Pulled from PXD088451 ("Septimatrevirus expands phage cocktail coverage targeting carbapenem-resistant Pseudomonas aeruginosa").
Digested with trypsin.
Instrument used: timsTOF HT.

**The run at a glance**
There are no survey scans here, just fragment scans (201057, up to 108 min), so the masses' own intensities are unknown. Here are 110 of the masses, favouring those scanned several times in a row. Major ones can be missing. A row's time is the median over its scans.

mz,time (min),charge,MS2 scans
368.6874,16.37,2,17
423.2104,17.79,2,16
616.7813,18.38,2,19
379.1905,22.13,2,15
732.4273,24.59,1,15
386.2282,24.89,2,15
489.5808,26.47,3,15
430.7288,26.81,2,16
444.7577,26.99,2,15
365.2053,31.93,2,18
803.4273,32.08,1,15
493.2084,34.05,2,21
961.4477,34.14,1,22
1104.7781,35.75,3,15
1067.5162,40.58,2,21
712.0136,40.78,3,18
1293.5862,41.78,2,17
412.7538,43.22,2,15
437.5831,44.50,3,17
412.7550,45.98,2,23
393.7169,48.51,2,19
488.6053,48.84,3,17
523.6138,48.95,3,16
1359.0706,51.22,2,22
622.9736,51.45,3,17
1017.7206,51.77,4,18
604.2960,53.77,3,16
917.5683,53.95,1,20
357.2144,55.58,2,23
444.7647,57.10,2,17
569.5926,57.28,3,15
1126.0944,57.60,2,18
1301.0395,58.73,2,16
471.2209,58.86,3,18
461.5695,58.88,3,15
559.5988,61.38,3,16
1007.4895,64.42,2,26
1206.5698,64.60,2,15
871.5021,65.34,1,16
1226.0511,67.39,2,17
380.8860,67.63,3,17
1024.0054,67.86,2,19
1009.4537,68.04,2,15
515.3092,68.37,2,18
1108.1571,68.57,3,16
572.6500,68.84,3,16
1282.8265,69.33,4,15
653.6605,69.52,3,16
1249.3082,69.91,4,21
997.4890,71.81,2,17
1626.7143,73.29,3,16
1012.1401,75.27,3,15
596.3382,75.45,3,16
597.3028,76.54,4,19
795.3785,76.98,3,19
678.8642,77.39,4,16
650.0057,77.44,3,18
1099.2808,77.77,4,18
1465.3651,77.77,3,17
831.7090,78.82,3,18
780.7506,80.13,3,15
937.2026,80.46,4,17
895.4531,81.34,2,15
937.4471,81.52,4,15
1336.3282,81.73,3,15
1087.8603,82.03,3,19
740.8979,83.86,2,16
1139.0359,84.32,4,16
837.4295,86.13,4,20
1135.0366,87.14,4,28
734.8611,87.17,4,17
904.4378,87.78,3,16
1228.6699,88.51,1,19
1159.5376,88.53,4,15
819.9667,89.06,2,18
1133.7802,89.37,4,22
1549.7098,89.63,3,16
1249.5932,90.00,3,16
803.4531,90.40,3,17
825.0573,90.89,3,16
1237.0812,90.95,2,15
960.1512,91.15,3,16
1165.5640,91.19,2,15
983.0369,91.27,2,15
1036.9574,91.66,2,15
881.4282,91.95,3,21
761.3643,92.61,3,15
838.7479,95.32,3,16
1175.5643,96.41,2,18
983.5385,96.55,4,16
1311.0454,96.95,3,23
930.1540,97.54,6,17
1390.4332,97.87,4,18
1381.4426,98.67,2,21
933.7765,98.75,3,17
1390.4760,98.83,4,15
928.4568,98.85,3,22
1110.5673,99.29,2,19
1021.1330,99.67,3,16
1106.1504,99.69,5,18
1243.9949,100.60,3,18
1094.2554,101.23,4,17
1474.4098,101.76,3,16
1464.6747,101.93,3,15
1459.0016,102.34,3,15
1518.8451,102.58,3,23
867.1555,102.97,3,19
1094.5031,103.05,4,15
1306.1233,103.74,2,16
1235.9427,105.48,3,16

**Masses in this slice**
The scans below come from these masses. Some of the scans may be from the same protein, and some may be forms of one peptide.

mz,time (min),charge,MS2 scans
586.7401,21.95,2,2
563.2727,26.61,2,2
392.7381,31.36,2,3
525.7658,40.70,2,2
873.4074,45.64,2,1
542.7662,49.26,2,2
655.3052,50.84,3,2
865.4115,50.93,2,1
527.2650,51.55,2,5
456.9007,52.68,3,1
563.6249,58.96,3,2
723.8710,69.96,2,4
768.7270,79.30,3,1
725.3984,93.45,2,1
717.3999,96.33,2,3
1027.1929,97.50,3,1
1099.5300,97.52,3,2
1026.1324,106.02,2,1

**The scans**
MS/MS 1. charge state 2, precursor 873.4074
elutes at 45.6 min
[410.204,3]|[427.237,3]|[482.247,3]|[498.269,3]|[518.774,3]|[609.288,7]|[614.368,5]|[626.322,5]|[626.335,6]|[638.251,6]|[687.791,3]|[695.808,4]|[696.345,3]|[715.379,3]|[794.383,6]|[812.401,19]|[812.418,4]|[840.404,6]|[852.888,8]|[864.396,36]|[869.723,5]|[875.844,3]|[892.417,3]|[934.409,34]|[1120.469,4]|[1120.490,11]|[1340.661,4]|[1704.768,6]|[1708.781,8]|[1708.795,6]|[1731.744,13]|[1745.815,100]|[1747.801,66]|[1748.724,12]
Fragment assignments: 638.251 (y6); 934.409 (y9); 1120.490 (y10); 695.808 (y13(2+)); 427.237 (b4); 498.269 (b5); 626.322 (b6); 812.401 (b7); 410.204 (b4-17); 609.288 (b6-17); 794.383 (b7-18); 892.417 (b8-17); 864.396 (precursor-18(2+))
Putative peptide: QQVAAQWPQAN(deam)GSM(ox)GR
Confidence: likely, 80%
Other candidates: none close

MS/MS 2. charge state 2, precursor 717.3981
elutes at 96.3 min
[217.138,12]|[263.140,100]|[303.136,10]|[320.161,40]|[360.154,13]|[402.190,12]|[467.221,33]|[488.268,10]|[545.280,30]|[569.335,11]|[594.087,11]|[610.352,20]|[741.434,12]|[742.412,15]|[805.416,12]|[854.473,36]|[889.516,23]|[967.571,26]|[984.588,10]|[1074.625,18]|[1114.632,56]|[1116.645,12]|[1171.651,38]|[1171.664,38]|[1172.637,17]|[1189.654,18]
Fragment assignments: 263.140 (y2); 320.161 (y3); 467.221 (y4); 889.516 (y8); 1074.625 (y10); 1189.654 (y11); 360.154 (b3); 545.280 (b5); 854.473 (b8); 967.571 (b9); 1114.632 (b10); 1171.651 (b11); 1172.637 (y11-17); 217.138 (a2)
Putative peptide: MIDGKPVLLFGPF
Confidence: confident, 99%
Other candidates: none close

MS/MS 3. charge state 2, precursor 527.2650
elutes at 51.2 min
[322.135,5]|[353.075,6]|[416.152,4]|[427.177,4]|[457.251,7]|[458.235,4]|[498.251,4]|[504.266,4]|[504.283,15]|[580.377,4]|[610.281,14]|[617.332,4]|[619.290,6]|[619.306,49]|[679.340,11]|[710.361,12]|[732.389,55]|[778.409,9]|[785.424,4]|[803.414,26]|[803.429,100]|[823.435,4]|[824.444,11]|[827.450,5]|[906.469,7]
Fragment assignments: 504.283 (y4); 619.306 (y5); 732.389 (y6); 803.429 (y7); 785.424 (y7-18)
Putative peptide: SYALDSLER
Confidence: confident, 99%
Other candidates: none close

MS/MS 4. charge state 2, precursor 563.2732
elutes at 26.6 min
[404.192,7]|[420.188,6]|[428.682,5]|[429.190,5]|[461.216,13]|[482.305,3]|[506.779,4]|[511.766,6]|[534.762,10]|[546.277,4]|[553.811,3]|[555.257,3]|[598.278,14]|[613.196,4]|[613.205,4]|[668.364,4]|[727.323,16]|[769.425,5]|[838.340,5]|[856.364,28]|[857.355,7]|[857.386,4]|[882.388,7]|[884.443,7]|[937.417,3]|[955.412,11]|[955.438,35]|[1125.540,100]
Fragment assignments: 404.192 (y3); 461.216 (y4); 598.278 (y5); 727.323 (y6); 856.364 (y7); 428.682 (y7(2+)); 955.438 (y8); 534.762 (y9(2+)); 882.388 (b8); 838.340 (y7-18); 937.417 (y8-18); 1125.540 (precursor)
Putative peptide: GLVEEHGC(cam)PK
Confidence: confident, 99%
Other candidates: none close

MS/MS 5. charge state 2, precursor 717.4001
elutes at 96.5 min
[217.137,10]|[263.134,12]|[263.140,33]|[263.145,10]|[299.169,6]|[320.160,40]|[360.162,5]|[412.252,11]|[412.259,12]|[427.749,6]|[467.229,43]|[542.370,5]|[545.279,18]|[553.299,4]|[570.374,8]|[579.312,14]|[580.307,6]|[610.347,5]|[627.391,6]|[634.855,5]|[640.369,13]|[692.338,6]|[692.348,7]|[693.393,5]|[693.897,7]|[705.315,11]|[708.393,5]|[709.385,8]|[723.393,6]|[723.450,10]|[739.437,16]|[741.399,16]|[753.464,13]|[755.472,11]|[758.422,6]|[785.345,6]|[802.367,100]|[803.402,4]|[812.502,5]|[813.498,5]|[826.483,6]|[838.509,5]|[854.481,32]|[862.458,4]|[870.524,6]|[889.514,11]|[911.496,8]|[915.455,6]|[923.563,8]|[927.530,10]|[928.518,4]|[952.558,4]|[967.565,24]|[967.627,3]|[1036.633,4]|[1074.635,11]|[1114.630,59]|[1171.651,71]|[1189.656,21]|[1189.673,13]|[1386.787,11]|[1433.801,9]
The same precursor as scan 2 and at about the same time. Shared peaks include scan 2's b10, b11, y2, y3, y4, y8, y10 and y11.
Fragment assignments: 263.140 (y2); 320.160 (y3); 467.229 (y4); 580.307 (y5); 693.393 (y6); 889.514 (y8); 1074.635 (y10); 1189.656 (y11); 360.162 (b3); 545.279 (b5); 741.399 (b7); 854.481 (b8); 427.749 (b8(2+)); 967.565 (b9); 1114.630 (b10); 1171.651 (b11); 634.855 (b12(2+)); 723.393 (b7-18); 217.137 (a2); 826.483 (a8); 708.393 (precursor-18(2+))
Putative peptide: MIDGKPVLLFGPF
Confidence: confident, 99%
Other candidates: none close

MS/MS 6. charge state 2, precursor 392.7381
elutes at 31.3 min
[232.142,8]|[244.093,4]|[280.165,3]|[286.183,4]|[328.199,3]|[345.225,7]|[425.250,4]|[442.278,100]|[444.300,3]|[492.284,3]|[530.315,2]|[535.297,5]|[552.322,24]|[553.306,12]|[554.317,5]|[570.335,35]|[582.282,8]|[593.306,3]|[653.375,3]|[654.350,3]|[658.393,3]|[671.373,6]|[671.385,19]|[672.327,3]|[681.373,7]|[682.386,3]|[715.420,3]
Fragment assignments: 232.142 (y2); 345.225 (y3); 442.278 (y4); 570.335 (y5); 671.385 (y6); 328.199 (y3-17); 425.250 (y4-17); 553.306 (y5-17); 653.375 (y6-18)
Putative peptide: LTQPIGR
Confidence: confident, 99%
Other candidates: none close

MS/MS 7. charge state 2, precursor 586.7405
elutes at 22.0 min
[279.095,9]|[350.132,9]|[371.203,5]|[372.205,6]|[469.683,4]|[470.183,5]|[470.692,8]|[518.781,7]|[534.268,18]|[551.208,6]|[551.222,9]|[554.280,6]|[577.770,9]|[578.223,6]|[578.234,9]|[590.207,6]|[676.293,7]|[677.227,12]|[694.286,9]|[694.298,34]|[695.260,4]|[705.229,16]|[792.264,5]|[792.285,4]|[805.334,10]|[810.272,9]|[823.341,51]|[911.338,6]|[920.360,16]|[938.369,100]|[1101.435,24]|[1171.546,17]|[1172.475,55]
Fragment assignments: 371.203 (y3); 534.268 (y4); 694.298 (y5); 823.341 (y6); 938.369 (y7); 469.683 (y7(2+)); 1101.435 (y8); 551.222 (y8(2+)); 350.132 (b3); 676.293 (y5-18); 805.334 (y6-18); 920.360 (y7-18); 578.223 (precursor-17(2+)); 1172.475 (precursor); 590.207 (int(EC(cam)YH)); 470.183 (y7(2+) M+1)
Putative peptide: AYDEC(cam)YHSK
Confidence: confident, 99%
Other candidates: none close

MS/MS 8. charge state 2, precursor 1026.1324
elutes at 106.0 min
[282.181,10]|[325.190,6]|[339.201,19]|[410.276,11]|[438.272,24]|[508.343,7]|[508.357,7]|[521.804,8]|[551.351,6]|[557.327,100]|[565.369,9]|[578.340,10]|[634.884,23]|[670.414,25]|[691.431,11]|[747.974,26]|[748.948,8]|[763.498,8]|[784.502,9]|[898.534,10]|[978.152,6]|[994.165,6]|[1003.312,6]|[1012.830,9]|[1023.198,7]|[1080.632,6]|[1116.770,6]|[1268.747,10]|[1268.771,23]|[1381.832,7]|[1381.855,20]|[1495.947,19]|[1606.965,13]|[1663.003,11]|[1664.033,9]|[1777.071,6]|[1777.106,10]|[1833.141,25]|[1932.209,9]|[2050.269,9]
Fragment assignments: 557.327 (y6); 670.414 (y7); 508.343 (b5); 898.534 (b8); 1268.771 (b12); 1381.855 (b13); 1663.003 (b16); 1833.141 (b18); 1932.209 (b19); 1080.632 (b10-18); 282.181 (int(PIA)); 339.201 (int(PALG)); 438.272 (int(PALGV))
Putative peptide: LLPIANLYSLAVLLPALGVT
Confidence: probable, 90%
Other candidates: none close

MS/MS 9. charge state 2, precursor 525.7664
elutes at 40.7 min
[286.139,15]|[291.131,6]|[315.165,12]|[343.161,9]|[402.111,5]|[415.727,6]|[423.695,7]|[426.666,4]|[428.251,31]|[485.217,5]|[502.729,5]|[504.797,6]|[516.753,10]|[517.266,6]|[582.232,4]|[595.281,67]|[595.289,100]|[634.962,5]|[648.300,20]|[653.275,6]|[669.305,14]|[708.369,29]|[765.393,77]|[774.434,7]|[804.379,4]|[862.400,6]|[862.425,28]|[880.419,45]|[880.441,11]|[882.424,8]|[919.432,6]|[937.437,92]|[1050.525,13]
Fragment assignments: 595.281 (y4); 708.369 (y5); 765.393 (y6); 880.419 (y7); 937.437 (y8); 286.139 (b3); 343.161 (b4); 862.400 (y7-18); 919.432 (y8-18); 315.165 (a4); 516.753 (precursor-18(2+)); 1050.525 (precursor)
Putative peptide: LGDGLYEQR
Confidence: confident, 99%
Other candidates: none close

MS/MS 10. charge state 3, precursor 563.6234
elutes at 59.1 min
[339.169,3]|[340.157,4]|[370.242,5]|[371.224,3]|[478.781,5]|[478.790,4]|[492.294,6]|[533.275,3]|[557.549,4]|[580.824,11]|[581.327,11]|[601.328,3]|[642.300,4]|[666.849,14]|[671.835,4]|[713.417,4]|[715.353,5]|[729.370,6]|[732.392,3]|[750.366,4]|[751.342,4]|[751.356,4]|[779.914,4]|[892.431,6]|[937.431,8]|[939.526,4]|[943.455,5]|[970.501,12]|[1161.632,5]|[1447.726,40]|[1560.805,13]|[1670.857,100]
Fragment assignments: 713.417 (y6); 478.781 (y8(2+)); 580.824 (y10(2+)); 666.849 (y12(2+)); 1447.726 (y13); 1560.805 (y14); 715.353 (b13(2+)); 371.224 (y3-17); 939.526 (y8-17); 339.169 (b3-18); 340.157 (b3-17); 642.300 (b12-18(2+)); 581.327 (y10(2+) M+1)
Putative peptide: QLDGDGFSRPLDQLK
Confidence: probable, 95%
Other candidates: none close

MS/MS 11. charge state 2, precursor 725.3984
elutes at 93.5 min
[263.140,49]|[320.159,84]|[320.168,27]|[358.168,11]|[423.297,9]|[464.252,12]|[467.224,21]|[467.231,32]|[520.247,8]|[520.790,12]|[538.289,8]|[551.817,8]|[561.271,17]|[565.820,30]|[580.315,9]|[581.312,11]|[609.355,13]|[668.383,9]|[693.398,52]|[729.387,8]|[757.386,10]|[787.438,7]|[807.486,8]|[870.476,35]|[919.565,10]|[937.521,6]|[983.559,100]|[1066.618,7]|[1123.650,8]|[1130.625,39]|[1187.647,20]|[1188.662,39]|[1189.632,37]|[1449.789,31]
Against scan 5, the neutral mass is about 16.00 Da heavier. The peaks in common include that scan's y2, y3, y4, y5 and y6. Moved by the same mass: scan 5's b5 to 561.271, b7 to 757.386, b8 to 870.476, b9 to 983.559, b10 to 1130.625.
Fragment assignments: 263.140 (y2); 320.159 (y3); 467.231 (y4); 580.315 (y5); 693.398 (y6); 561.271 (b5); 757.386 (b7); 870.476 (b8); 983.559 (b9); 1130.625 (b10); 565.820 (b10(2+)); 1187.647 (b11); 919.565 (b9-64); 1123.650 (b11-64); 1449.789 (precursor); 423.297 (int(PVLL))
Putative peptide: M(ox)IDGKPVLLFGPF
Confidence: confident, 99%
Other candidates: none close

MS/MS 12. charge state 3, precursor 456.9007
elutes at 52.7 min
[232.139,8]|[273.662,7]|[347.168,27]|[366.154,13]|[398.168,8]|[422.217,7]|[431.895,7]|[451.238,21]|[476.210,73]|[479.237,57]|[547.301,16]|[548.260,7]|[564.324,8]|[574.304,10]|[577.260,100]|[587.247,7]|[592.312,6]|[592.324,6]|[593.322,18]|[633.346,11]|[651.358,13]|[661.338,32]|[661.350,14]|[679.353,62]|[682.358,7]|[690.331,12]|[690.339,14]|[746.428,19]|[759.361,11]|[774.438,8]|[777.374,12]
Fragment assignments: 232.139 (y2); 347.168 (y3); 476.210 (y4); 577.260 (y5); 690.339 (y6); 777.374 (y7); 366.154 (b4); 479.237 (b5); 592.324 (b6); 679.353 (b7); 759.361 (y7-18); 574.304 (b6-18); 661.338 (b7-18); 451.238 (a5); 564.324 (a6); 651.358 (a7); 422.217 (int(GHNL))
Putative peptide: GGHNLLSLTEN(deam)GR
Confidence: confident, 98%
Other candidates: none close

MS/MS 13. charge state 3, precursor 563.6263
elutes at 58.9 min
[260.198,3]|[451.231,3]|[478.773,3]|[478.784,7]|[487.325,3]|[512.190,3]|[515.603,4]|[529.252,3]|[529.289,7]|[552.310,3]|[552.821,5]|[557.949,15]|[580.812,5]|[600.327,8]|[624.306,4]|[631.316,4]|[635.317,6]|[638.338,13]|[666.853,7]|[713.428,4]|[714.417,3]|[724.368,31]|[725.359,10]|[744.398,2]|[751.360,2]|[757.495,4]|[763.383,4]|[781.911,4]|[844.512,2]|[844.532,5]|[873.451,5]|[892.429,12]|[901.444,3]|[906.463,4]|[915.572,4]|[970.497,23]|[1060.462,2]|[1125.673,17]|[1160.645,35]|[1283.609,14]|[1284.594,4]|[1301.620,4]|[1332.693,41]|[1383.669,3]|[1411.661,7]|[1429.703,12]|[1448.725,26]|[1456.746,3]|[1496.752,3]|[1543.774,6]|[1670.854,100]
The same precursor as scan 10 and at about the same time. Shared peaks include that scan's y6, y8(2+) and y12(2+).
Fragment assignments: 260.198 (y2); 713.428 (y6); 478.784 (y8(2+)); 552.310 (y9(2+)); 1160.645 (y10); 638.338 (y11(2+)); 1332.693 (y12); 666.853 (y12(2+)); 724.368 (y13(2+)); 1301.620 (b12); 1429.703 (y13-18); 1543.774 (y14-17); 1283.609 (b12-18); 1284.594 (b12-17); 1411.661 (b13-18); 557.949 (precursor-17(3+))
Putative peptide: QLDGDGFSRPLDQLK
Confidence: confident, 99%
Other candidates: none close

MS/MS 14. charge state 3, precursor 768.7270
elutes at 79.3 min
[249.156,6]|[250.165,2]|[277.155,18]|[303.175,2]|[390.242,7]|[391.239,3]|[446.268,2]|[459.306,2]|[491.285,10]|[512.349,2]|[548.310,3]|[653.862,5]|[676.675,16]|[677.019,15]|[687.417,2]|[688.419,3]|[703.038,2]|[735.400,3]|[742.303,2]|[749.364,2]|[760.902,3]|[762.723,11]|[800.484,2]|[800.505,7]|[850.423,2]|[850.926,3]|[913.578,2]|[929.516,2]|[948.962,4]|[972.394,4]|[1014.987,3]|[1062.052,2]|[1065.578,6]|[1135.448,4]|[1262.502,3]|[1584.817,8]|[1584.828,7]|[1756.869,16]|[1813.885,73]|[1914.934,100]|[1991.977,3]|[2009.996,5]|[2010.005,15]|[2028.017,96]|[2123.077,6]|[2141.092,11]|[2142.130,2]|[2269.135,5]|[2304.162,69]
Fragment assignments: 303.175 (y3); 1065.578 (y10); 653.862 (y12(2+)); 735.400 (y13(2+)); 1584.817 (y14); 850.423 (y15(2+)); 1756.869 (y16); 1813.885 (y17); 1914.934 (y18); 2028.017 (y19); 676.675 (y19(3+)); 2141.092 (y20); 277.155 (b2); 390.242 (b3); 491.285 (b4); 548.310 (b5); 948.962 (y18-18(2+)); 2010.005 (y19-18); 2123.077 (y20-18); 1062.052 (y20-18(2+)); 249.156 (a2); 762.723 (precursor-18(3+)); 2304.162 (precursor); 850.926 (y15(2+) M+1)
Putative peptide: YLLTGGDDYQIHGLLDQVGAR
Confidence: confident, 99%
Other candidates: none close

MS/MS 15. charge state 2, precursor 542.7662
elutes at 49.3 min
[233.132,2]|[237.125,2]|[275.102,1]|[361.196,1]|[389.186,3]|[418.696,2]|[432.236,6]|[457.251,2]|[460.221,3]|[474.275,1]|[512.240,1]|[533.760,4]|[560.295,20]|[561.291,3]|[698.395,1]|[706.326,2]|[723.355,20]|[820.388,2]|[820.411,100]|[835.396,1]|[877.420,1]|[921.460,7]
Fragment assignments: 361.196 (y2); 432.236 (y3); 560.295 (y4); 723.355 (y5); 820.411 (y6); 921.460 (y7); 706.326 (b6-18); 237.125 (a2); 533.760 (precursor-18(2+)); 460.221 (int(PYQA))
Putative peptide: YTPYQAWR
Confidence: confident, 99%
Other candidates: none close

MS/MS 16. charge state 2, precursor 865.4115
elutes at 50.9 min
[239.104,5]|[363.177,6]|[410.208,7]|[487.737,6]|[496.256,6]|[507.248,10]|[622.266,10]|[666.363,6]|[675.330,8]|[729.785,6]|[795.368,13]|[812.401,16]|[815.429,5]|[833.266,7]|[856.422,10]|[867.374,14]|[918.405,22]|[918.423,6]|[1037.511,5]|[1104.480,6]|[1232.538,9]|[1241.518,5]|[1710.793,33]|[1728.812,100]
Fragment assignments: 363.177 (y3); 622.266 (y6); 918.405 (y9); 1104.480 (y10); 1232.538 (y11); 812.401 (b7); 1037.511 (b9); 410.208 (b4-17); 795.368 (b7-17)
Putative peptide: QQVAAQWPQAN(deam)GSMGR
Confidence: likely, 80%
Other candidates: none close

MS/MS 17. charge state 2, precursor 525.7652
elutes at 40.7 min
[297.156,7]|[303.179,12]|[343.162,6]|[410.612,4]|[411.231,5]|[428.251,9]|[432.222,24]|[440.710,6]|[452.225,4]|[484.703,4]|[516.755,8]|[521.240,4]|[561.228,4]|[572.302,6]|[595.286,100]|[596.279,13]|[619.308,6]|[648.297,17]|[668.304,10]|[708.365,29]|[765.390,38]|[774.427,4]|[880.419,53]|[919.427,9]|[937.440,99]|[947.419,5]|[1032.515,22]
Same precursor as scan 9 and at about the same time. Shared peaks include that scan's b4, y4, y5, y6, y7 and y8.
Fragment assignments: 303.179 (y2); 432.222 (y3); 595.286 (y4); 708.365 (y5); 765.390 (y6); 880.419 (y7); 440.710 (y7(2+)); 937.440 (y8); 343.162 (b4); 619.308 (b6); 919.427 (y8-18); 516.755 (precursor-18(2+))
Putative peptide: LGDGLYEQR
Confidence: confident, 99%
Other candidates: none close

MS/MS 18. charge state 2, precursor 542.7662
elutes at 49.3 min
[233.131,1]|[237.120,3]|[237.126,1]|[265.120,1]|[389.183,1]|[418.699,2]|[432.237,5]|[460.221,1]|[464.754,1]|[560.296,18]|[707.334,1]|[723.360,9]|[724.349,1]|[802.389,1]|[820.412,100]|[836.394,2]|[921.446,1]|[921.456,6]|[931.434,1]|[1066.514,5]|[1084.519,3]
The same precursor as scan 15 and at about the same time. Recurring here: scan 15's y3, y4, y5, y6 and y7.
Fragment assignments: 432.237 (y3); 560.296 (y4); 723.360 (y5); 820.412 (y6); 921.456 (y7); 265.120 (b2); 237.126 (a2); 1084.519 (precursor); 389.183 (int(PYQ)); 460.221 (int(PYQA))
Putative peptide: YTPYQAWR
Confidence: confident, 99%
Other candidates: none close

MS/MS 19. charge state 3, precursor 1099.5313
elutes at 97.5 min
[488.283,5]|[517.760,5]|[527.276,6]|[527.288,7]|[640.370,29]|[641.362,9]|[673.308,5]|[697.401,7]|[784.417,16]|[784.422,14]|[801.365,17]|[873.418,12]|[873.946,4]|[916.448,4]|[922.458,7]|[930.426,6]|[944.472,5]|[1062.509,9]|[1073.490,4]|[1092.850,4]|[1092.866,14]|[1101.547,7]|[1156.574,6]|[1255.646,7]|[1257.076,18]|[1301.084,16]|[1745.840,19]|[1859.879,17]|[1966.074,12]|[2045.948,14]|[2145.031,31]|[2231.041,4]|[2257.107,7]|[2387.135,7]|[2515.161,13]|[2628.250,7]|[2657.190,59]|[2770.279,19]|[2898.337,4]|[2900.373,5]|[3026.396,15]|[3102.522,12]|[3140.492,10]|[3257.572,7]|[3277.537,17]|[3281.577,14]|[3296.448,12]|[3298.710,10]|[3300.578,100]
Fragment assignments: 1257.076 (y22(2+)); 2657.190 (y24); 2770.279 (y25); 2898.337 (y26); 3140.492 (y28); 527.288 (b5); 640.370 (b6); 697.401 (b7); 784.422 (b8)
Putative peptide: GVIEQIGSPGEVYENPASDFVYHFLGDSNR
Confidence: possible, 60%
Other candidates: none close

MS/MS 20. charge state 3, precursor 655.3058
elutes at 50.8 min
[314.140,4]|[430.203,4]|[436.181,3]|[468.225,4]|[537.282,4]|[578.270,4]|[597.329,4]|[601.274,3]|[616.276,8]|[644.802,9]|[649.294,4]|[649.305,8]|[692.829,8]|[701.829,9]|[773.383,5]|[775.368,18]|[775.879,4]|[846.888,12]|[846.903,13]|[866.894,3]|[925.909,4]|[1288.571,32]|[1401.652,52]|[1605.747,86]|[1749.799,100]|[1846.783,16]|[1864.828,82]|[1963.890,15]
Fragment assignments: 601.274 (y9(2+)); 1288.571 (y10); 1401.652 (y11); 1605.747 (y13); 846.888 (y14(2+)); 1749.799 (y15); 1864.828 (y16); 866.894 (y15-17(2+)); 649.294 (precursor-18(3+)); 1963.890 (precursor)
Putative peptide: VDGSGFLSC(cam)SELDRHER
Confidence: confident, 99%
Other candidates: none close

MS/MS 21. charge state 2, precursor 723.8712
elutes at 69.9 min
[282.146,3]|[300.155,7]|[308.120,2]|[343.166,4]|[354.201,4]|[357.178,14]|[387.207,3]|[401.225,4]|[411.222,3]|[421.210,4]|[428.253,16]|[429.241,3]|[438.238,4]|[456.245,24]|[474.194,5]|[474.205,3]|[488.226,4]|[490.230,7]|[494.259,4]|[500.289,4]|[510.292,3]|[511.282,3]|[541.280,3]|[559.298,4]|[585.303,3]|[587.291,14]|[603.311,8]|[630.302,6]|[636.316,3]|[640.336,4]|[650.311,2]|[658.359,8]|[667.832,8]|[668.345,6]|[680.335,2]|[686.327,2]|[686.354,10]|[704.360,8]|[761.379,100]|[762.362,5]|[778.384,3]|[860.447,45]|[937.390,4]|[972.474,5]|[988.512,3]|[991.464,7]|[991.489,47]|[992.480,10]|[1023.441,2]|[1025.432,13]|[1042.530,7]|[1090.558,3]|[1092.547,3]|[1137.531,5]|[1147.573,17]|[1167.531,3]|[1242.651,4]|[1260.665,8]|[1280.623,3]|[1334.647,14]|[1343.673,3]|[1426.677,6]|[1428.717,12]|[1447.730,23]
Fragment assignments: -
Putative peptide: no peptide assigned

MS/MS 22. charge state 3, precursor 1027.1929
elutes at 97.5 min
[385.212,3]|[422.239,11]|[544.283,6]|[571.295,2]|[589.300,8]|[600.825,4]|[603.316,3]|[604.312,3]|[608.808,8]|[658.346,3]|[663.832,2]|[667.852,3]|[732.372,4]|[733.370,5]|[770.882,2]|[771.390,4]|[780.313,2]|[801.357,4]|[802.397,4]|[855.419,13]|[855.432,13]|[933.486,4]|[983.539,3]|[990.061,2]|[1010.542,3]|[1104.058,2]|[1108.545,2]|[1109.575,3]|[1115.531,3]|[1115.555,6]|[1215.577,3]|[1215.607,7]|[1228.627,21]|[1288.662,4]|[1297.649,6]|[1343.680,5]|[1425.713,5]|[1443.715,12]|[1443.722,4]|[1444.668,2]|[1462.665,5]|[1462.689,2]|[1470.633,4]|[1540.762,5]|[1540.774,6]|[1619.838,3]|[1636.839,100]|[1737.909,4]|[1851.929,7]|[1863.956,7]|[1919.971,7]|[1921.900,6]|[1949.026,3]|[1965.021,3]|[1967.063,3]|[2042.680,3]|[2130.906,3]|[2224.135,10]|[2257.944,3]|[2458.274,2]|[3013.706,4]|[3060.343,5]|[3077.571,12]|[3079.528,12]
Fragment assignments: 422.239 (y3); 1215.607 (y10); 1343.680 (y11); 1636.839 (y14); 1851.929 (y16); 1965.021 (y17); 855.432 (b8); 1115.555 (b10); 1228.627 (b11); 1443.722 (b13); 1540.774 (b14); 663.832 (y11-17(2+)); 1104.058 (y19-18(2+)); 1297.649 (b12-18); 1425.713 (b13-18); 1619.838 (b15-18); 589.300 (int(PYISQ))
Putative peptide: LPIEMDGVPYISQPPVQPGESFIYQFK
Confidence: probable, 90%
Other candidates: none close

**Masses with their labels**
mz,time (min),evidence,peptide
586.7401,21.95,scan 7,AYDEC(cam)YHSK
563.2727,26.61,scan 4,GLVEEHGC(cam)PK
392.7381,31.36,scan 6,LTQPIGR
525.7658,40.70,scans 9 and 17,LGDGLYEQR
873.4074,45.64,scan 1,QQVAAQWPQAN(deam)GSM(ox)GR (uncertain)
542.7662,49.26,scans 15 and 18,YTPYQAWR
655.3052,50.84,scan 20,VDGSGFLSC(cam)SELDRHER
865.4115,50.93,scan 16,QQVAAQWPQAN(deam)GSMGR (uncertain)
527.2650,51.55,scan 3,SYALDSLER
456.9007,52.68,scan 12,GGHNLLSLTEN(deam)GR
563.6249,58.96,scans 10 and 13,QLDGDGFSRPLDQLK
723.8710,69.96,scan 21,unlabelled
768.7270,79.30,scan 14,YLLTGGDDYQIHGLLDQVGAR
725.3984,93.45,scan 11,M(ox)IDGKPVLLFGPF
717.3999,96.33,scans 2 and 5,MIDGKPVLLFGPF
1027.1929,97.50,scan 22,LPIEMDGVPYISQPPVQPGESFIYQFK
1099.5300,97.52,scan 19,GVIEQIGSPGEVYENPASDFVYHFLGDSNR (uncertain)
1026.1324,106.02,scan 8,LLPIANLYSLAVLLPALGVT